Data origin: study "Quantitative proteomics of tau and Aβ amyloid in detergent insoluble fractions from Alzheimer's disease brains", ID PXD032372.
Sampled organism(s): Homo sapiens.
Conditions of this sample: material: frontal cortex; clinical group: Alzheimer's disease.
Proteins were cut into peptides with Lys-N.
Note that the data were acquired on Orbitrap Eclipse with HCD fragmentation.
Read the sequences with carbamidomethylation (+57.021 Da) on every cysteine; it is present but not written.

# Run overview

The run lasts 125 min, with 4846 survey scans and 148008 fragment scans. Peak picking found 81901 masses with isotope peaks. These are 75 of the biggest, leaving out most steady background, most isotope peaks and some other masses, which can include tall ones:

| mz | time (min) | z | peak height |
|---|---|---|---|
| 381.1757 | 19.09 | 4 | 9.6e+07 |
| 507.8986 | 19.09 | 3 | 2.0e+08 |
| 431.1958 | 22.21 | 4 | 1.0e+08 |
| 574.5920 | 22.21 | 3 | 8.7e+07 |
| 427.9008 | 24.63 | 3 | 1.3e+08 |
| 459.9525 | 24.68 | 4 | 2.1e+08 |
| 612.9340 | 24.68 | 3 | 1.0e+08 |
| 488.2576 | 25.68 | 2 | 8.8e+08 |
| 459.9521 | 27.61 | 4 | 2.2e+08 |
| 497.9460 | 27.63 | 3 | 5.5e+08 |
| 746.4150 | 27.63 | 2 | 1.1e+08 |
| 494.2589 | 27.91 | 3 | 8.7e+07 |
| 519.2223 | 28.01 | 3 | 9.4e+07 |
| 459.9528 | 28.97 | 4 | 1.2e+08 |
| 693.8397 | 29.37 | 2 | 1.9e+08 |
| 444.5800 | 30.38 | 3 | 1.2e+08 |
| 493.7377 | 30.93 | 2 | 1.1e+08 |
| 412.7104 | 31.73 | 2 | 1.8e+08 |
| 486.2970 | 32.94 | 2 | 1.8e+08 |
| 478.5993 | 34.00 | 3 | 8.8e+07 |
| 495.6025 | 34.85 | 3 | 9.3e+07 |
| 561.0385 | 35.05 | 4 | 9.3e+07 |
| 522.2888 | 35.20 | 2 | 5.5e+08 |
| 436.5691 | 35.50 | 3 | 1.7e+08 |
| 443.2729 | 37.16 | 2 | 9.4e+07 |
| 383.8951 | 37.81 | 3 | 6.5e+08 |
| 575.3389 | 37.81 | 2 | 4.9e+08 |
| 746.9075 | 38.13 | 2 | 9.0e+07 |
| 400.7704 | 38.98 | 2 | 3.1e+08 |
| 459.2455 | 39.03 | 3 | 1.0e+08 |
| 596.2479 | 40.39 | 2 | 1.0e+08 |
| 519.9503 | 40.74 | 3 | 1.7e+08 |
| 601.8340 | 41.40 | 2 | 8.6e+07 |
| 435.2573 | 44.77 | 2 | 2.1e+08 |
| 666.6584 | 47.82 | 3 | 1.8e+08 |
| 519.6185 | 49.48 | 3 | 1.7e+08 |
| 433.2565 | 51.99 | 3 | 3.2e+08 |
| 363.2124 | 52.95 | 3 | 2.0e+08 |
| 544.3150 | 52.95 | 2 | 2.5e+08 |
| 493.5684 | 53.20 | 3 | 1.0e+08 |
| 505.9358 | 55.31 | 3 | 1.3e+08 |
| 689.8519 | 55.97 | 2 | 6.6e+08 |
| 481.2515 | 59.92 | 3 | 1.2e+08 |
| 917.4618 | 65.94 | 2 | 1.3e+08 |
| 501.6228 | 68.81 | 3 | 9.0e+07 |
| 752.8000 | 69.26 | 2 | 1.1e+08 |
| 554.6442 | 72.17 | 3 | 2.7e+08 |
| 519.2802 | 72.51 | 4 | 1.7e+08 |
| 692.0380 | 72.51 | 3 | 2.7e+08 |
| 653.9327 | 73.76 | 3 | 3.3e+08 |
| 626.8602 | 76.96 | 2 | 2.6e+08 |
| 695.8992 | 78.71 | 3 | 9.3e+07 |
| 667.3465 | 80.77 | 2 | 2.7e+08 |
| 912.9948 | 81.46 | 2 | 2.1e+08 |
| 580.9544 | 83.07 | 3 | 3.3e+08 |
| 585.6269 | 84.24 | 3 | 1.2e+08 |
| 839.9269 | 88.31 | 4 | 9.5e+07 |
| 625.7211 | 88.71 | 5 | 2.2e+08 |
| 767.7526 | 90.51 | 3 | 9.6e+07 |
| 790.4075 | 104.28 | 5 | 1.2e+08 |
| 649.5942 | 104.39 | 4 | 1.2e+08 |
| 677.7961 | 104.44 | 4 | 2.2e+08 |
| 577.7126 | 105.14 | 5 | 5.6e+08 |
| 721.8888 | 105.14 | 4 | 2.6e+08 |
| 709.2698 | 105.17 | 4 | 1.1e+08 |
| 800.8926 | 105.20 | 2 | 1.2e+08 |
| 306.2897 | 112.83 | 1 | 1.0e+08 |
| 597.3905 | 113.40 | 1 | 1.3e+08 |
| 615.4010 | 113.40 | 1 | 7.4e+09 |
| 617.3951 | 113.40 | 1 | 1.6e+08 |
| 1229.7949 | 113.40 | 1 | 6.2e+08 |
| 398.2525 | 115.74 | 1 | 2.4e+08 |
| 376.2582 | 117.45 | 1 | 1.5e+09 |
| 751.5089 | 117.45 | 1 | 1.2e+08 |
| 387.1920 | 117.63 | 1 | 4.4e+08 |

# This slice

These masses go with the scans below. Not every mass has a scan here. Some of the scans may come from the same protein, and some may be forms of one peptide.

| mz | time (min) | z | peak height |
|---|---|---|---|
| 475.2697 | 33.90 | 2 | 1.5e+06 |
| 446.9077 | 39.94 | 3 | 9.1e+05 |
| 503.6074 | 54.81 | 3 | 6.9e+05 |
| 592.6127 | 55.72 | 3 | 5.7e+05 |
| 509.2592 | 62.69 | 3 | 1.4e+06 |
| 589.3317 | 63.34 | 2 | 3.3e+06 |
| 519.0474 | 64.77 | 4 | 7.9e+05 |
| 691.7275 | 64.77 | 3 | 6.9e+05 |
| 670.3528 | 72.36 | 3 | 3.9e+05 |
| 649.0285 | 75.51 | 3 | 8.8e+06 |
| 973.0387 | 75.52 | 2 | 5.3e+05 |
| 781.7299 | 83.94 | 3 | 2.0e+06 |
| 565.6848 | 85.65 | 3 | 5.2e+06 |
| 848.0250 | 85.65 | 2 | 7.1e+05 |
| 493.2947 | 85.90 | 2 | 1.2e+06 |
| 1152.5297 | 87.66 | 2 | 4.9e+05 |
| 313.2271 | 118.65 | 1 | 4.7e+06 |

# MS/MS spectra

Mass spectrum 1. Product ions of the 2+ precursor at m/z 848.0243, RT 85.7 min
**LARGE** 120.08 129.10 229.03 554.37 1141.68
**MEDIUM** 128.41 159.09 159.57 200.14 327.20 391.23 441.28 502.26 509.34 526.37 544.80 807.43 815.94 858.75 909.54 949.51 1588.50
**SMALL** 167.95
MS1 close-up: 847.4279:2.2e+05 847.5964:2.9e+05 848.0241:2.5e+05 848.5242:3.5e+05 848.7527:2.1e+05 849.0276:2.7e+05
Assignments: y_11 at 1141.68 | b_5 at 554.37 | a_5 at 526.37
Best hit: KVNIVPVIAKADTLTL
Confidence: 0.60

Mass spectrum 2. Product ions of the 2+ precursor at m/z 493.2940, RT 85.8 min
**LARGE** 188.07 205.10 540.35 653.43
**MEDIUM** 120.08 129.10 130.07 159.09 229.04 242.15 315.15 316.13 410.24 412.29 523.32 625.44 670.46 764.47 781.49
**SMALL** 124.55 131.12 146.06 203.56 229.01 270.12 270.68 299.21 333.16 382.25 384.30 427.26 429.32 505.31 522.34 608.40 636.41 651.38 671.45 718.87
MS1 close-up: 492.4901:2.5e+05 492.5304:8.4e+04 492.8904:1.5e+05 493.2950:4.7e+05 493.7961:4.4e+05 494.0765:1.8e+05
Assignments: y_1 at 205.10 | y_2 at 333.16 | b_3 at 299.21 | b_4 at 412.29 | b_5 at 540.35 | b_5(2+) at 270.68 | b_6 at 653.43 | b_7 at 781.49 | y_2-18 at 315.15 | y_2-17 at 316.13 | b_5-18 at 522.34 | b_5-17 at 523.32 | b_6-17 at 636.41 | b_7-17 at 764.47 | b_7-18(2+) at 382.25 | a_4 at 384.30 | a_6 at 625.44 | internal-LQ at 242.15 | W immonium at 159.09
Best hit: KGLLQLQW
Confidence: 0.99

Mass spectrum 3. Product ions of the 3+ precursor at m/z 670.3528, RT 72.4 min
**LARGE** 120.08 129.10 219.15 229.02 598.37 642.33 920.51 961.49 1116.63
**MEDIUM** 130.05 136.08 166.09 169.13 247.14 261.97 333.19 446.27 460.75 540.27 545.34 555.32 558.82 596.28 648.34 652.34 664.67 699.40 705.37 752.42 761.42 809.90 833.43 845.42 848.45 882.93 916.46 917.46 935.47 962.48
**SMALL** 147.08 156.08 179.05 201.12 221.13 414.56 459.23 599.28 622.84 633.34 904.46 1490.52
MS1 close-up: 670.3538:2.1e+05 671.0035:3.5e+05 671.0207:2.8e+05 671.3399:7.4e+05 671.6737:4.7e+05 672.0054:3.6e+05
Assignments: y_3 at 333.19 | y_4 at 446.27 | y_5 at 545.34 | y_6 at 705.37 | y_7 at 833.43 | y_8 at 904.46 | y_9 at 961.49 | b_6 at 648.34 | b_7 at 761.42 | b_8 at 848.45 | b_9 at 935.47 | b_9-18 at 917.46 | b_9-18(2+) at 459.23 | prec-17(3+) at 664.67
Best hit: KGM[+15.9949]TTLLSSLGAQCVIASR
Confidence: 0.99

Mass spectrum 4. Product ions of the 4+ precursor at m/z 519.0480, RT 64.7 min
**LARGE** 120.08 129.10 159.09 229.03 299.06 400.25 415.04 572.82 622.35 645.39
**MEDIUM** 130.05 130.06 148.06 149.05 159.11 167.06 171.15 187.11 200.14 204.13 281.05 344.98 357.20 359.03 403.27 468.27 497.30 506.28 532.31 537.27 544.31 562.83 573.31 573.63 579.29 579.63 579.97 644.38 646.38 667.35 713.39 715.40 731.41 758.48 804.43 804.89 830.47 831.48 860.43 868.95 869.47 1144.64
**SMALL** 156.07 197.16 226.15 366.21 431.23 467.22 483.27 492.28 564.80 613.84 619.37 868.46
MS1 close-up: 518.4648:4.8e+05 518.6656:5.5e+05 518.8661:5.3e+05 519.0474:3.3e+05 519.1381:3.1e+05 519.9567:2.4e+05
Assignments: y_2 at 204.13 | y_4 at 403.27 | y_5 at 532.31 | y_6 at 645.39 | y_7 at 758.48 | y_10(2+) at 544.31 | y_11 at 1144.64 | y_11(2+) at 572.82 | y_12(2+) at 622.35 | y_14(2+) at 715.40 | b_2 at 200.14 | b_4 at 400.25 | b_5 at 497.30 | b_6 at 644.38 | b_7 at 731.41 | b_7(2+) at 366.21 | b_8 at 830.47 | y_1-18 at 129.10 | y_2-17 at 187.11 | y_9-17(2+) at 492.28 | y_12-17(2+) at 613.84 | b_7-18 at 713.39 | b_7-18(2+) at 357.20 | internal-PFSV at 431.23 | F immonium at 120.08 | b_8 13C at 831.48
Best hit: KASIPFSVVGSNQLIEAKGK
Confidence: 0.99

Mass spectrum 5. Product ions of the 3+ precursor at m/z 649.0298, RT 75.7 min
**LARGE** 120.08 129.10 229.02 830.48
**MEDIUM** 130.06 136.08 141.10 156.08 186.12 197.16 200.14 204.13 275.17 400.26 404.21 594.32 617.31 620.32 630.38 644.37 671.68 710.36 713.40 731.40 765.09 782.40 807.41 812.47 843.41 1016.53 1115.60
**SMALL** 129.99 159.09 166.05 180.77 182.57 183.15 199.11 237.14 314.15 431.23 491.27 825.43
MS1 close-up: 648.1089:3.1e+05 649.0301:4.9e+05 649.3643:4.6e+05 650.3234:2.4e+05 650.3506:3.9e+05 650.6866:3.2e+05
Compared with scan 4, the neutral mass is about 128.10 Da lighter. Shared peaks include scan 4's b_2, b_4, b_6, b_7 and b_8. Moved by the same mass: that scan's y_4 to 275.17 (y_3 here), y_5 to 404.21 (y_4 here), y_7 to 630.38 (y_6 here), y_11 to 1016.53 (y_10 here).
Assignments: y_2 at 204.13 | y_3 at 275.17 | y_4 at 404.21 | y_6 at 630.38 | y_10 at 1016.53 | y_11 at 1115.60 | b_2 at 200.14 | b_4 at 400.26 | b_6 at 644.37 | b_7 at 731.40 | b_8 at 830.48 | b_12(2+) at 594.32 | y_2-18 at 186.12 | b_7-18 at 713.40 | b_8-18 at 812.47 | internal-PFSV at 431.23 | F immonium at 120.08
Best hit: KASIPFSVVGSNQLIEAKG
Confidence: 0.99

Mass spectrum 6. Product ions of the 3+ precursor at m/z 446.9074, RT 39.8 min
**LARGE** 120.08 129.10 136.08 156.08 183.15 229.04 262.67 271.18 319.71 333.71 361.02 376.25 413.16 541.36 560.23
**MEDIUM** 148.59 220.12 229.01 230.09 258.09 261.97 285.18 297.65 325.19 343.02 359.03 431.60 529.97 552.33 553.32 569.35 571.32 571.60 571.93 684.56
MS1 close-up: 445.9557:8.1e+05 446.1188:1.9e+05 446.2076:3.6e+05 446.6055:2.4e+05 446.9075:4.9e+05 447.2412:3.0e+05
Assignments: y_1 at 156.08 | y_3 at 413.16 | y_4 at 560.23 | b_5 at 569.35 | b_5(2+) at 285.18 | b_6(2+) at 333.71 | b_4-17(2+) at 220.12 | b_5-17 at 552.33 | b_6-17(2+) at 325.19 | a_5 at 541.36 | F immonium at 120.08
Best hit: KGRNIPIFPCH
Confidence: 0.99

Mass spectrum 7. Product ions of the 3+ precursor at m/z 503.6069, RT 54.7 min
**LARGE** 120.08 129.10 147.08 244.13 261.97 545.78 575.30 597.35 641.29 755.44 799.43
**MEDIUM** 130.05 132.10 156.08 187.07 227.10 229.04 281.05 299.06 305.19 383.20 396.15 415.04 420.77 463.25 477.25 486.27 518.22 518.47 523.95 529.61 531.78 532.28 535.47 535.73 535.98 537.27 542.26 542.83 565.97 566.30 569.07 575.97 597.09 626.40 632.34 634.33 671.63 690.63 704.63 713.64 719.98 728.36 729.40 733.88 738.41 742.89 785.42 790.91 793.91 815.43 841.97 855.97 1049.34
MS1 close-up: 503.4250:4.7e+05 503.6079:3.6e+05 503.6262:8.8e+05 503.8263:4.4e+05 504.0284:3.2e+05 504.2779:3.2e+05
Assignments: y_1 at 132.10 | y_3 at 383.20 | y_5 at 641.29 | b_5 at 626.40 | b_6 at 755.44 | b_10(2+) at 632.34 | b_5-17(2+) at 305.19 | b_6-17 at 738.41
Best hit: KRILDEIEEHNI
Confidence: 0.90

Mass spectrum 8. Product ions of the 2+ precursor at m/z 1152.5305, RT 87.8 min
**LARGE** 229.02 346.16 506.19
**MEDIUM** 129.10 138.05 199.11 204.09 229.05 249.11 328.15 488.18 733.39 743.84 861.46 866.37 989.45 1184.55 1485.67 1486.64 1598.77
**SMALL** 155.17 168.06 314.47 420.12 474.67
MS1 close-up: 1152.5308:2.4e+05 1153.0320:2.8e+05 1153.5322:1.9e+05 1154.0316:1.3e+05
Assignments: y_2 at 249.11 | y_3 at 346.16 | y_4 at 506.19 | b_6 at 733.39 | b_7 at 861.46 | b_9 at 1184.55 | b_12 at 1485.67 | b_13 at 1598.77 | y_3-18 at 328.15 | y_4-18 at 488.18 | internal-PT at 199.11
Best hit: KYEQAIQCYTEAISLCPTE
Confidence: 0.90

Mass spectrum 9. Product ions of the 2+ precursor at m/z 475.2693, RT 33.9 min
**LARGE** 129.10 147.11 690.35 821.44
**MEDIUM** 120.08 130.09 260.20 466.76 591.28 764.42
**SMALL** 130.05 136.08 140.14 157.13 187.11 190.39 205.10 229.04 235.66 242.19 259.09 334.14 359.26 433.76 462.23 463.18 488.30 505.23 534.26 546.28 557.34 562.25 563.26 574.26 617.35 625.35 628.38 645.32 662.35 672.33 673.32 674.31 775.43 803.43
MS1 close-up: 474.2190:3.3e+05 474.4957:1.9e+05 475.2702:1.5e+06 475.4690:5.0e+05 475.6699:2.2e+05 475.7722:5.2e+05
Assignments: y_1 at 147.11 | y_2 at 260.20 | y_3 at 359.26 | y_4 at 488.30 | y_5 at 617.35 | y_6 at 764.42 | y_7 at 821.44 | b_4 at 462.23 | b_5 at 591.28 | b_6 at 690.35 | b_7 at 803.43 | y_1-18 at 129.10 | y_1-17 at 130.09 | b_5-17 at 574.26 | b_6-18 at 672.33 | b_6-17 at 673.32 | a_6 at 662.35 | a_7 at 775.43 | prec-17(2+) at 466.76 | internal-GF at 205.10 | internal-EE at 259.09 | internal-GFE at 334.14 | internal-GFEE at 463.18 | internal-FEEV at 505.23 | F immonium at 120.08
Best hit: KGFEEVIK
Confidence: 0.99

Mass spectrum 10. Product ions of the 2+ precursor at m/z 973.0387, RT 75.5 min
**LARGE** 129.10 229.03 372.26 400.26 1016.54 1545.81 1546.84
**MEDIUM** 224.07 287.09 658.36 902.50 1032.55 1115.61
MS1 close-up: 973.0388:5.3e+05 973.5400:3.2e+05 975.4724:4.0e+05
Same neutral mass as scan 5, at another charge and at about the same time. Recurring here: scan 5's b_4, y_10 and y_11.
Assignments: y_10 at 1016.54 | y_11 at 1115.61 | b_4 at 400.26 | b_13(2+) at 658.36
Best hit: KASIPFSVVGSNQLIEAKG
Confidence: 0.60

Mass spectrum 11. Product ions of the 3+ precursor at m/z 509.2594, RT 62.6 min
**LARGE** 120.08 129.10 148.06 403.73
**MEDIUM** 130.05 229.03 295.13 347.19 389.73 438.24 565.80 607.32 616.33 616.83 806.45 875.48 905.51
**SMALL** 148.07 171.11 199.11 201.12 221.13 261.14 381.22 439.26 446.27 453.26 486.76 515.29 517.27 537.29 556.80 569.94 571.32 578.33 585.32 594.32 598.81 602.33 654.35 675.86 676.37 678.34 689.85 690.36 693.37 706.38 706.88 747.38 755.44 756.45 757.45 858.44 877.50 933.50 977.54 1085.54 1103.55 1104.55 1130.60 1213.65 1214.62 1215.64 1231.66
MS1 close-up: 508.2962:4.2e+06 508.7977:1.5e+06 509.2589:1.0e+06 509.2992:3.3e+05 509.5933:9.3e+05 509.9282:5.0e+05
Assignments: y_1 at 148.06 | y_2 at 295.13 | b_8 at 875.48 | b_8(2+) at 438.24 | b_9(2+) at 486.76 | b_10(2+) at 537.29 | b_11 at 1130.60 | b_11(2+) at 565.80 | b_12 at 1231.66 | b_12(2+) at 616.33 | b_13(2+) at 689.85 | y_1-18 at 130.05 | y_10-18 at 1104.55 | b_3-18(2+) at 120.08 | b_8-17 at 858.44 | b_11-18(2+) at 556.80 | b_12-18 at 1213.65 | b_12-17 at 1214.62 | b_12-18(2+) at 607.32 | internal-PT-28 at 171.11 | internal-PT at 199.11 | b_12(2+) 13C at 616.83 | b_13(2+) 13C at 690.36
Best hit: KGAFSRLDPTGTFE
Confidence: 0.90

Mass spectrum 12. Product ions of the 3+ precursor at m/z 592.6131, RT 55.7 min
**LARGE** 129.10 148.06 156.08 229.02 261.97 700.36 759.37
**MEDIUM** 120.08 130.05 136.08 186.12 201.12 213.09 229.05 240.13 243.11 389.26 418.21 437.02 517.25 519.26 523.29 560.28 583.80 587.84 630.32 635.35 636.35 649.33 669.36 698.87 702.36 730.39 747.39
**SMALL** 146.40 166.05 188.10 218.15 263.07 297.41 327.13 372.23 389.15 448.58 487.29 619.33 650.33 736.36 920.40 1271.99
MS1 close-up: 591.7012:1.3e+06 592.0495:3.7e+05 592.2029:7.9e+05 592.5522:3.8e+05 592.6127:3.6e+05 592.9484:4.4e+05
Assignments: y_1 at 156.08 | y_3 at 418.21 | y_4 at 519.26 | y_8 at 920.40 | b_4 at 517.25 | b_5 at 630.32 | b_6 at 759.37 | Y immonium at 136.08
Best hit: KCIDLEPDNATTYVH
Confidence: 0.99

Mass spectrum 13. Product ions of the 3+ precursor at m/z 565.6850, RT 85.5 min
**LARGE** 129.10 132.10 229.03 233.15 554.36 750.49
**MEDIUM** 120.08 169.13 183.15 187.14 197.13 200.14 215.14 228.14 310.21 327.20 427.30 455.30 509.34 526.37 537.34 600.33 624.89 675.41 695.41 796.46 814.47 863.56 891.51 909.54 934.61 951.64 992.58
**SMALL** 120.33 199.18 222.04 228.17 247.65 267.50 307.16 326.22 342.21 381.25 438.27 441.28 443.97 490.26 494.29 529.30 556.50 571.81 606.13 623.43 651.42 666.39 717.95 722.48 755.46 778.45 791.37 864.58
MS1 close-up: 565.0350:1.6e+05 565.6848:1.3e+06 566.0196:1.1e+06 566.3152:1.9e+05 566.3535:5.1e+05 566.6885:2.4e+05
Assignments: y_1 at 132.10 | y_2 at 233.15 | b_2 at 228.17 | b_3 at 342.21 | b_4 at 455.30 | b_5 at 554.36 | b_6 at 651.42 | b_6(2+) at 326.22 | b_7 at 750.49 | b_8 at 863.56 | b_9 at 934.61 | b_12(2+) at 624.89 | b_13(2+) at 675.41 | y_2-18 at 215.14 | y_8-18 at 814.47 | b_4-17 at 438.27 | b_5-17 at 537.34 | a_4 at 427.30 | a_5 at 526.37 | a_6 at 623.43 | internal-VP-28 at 169.13 | internal-VP at 197.13 | internal-AK at 200.14 | internal-NI at 228.14 | internal-IVP at 310.21 | internal-VNI at 327.20 | internal-PVIAK at 509.34
Best hit: KVNIVPVIAKADTLTL
Confidence: 0.99

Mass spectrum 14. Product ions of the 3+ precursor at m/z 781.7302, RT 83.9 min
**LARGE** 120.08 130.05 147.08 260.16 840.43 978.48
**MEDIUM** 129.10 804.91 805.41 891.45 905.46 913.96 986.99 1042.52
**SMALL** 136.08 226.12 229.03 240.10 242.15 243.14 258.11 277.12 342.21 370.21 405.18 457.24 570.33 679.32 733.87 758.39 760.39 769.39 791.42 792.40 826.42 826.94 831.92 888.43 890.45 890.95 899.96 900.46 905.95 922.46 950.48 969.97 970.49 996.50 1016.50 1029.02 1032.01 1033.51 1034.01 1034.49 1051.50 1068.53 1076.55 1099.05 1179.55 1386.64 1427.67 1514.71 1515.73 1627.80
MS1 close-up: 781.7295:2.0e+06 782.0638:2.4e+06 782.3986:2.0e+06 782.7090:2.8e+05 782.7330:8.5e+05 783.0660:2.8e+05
Assignments: y_1 at 147.08 | y_2 at 260.16 | b_3 at 342.21 | b_4 at 457.24 | b_5 at 570.33 | b_7 at 758.39 | b_8 at 905.46 | b_9 at 1068.53 | b_12(2+) at 733.87 | b_13(2+) at 769.39 | b_14(2+) at 804.91 | b_15(2+) at 840.43 | b_16(2+) at 913.96 | b_17(2+) at 978.48 | b_18(2+) at 1042.52 | b_19(2+) at 1099.05 | y_1-17 at 130.05 | y_2-18 at 242.15 | y_2-17 at 243.14 | y_3-18 at 370.21 | y_9-17 at 1016.50 | b_2-17 at 226.12 | b_9-17 at 1051.50 | b_10-17 at 1179.55 | b_13-18(2+) at 760.39 | b_15-17(2+) at 831.92 | b_17-17(2+) at 969.97 | b_18-18(2+) at 1033.51 | b_18-17(2+) at 1034.01 | internal-EQ-18 at 240.10 | internal-EQ at 258.11 | internal-FE at 277.12 | internal-FEQ at 405.18 | F immonium at 120.08 | Y immonium at 136.08 | b_14(2+) 13C at 805.41
Best hit: KNVDLSTFYQNRAAAFEQLQ
Confidence: 0.99

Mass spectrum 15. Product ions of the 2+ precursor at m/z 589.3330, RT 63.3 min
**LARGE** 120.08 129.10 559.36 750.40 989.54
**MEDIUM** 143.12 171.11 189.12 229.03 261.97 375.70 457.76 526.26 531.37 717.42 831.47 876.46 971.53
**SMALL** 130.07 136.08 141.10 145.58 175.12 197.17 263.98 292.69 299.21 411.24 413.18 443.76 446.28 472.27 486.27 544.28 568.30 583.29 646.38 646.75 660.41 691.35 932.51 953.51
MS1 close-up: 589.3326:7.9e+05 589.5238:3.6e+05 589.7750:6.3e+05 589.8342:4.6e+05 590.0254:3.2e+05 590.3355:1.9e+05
Assignments: y_2 at 189.12 | b_3 at 299.21 | b_4 at 446.28 | b_5 at 559.36 | b_6 at 660.41 | b_7 at 717.42 | b_9 at 831.47 | b_10 at 932.51 | b_11 at 989.54 | y_2-18 at 171.11 | b_10-18(2+) at 457.76 | b_11-18 at 971.53 | b_11-18(2+) at 486.27 | a_5 at 531.37 | F immonium at 120.08
Best hit: KVAFITGGGTGLG
Confidence: 0.99

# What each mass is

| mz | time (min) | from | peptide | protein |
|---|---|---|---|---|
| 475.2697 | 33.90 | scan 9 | KGFEEVIK | TOMM70 |
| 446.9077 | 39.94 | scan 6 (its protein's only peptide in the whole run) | KGRNIPIFPCH | a variant or close relative of RGS7 (rests on one peptide) |
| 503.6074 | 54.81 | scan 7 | KRILDEIEEHNI | SEPTIN2 |
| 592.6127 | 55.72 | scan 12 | KCIDLEPDNATTYVH | TOMM70 |
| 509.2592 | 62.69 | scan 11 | KGAFSRLDPTGTFE | DECR1 |
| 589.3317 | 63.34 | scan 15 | KVAFITGGGTGLG | DECR1 |
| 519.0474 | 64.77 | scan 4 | KASIPFSVVGSNQLIEAKGK | SEPTIN2 |
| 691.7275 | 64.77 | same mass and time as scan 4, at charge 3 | KASIPFSVVGSNQLIEAKGK | SEPTIN2 |
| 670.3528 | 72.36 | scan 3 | KGM[+15.9949]TTLLSSLGAQCVIASR | DECR1 |
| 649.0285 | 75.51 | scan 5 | KASIPFSVVGSNQLIEAKG | SEPTIN2 |
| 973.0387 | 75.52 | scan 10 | KASIPFSVVGSNQLIEAKG (uncertain) | SEPTIN2, if the peptide is right |
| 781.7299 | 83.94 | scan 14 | KNVDLSTFYQNRAAAFEQLQ | TOMM70 |
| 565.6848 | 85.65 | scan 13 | KVNIVPVIAKADTLTL | SEPTIN2 |
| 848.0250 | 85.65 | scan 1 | KVNIVPVIAKADTLTL (uncertain) | SEPTIN2, if the peptide is right |
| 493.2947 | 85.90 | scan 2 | KGLLQLQW | TOMM70 |
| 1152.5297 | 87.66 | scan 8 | KYEQAIQCYTEAISLCPTE | TOMM70 |
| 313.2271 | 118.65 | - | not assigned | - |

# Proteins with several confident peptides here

- Scans 2, 8, 9, 12 and 14: 5 peptides of Mitochondrial import receptor subunit TOM70 (TOMM70, O94826). These scans cover residues 129-167, 463-470 and 501-523 of its 608 residues.
- Scans 3, 11 and 15: 3 peptides of 2,4-dienoyl-CoA reductase [(3E)-enoyl-CoA-producing], mitochondrial (DECR1, Q16698). These scans cover residues 60-91 and 246-259 of its 335 residues.
- Scans 4, 5, 7 and 13: 4 peptides of Septin-2 (SEPTIN2, Q15019). These scans cover residues 174-189, 197-208 and 232-251 of its 361 residues. Scans 1 and 10 may belong here too.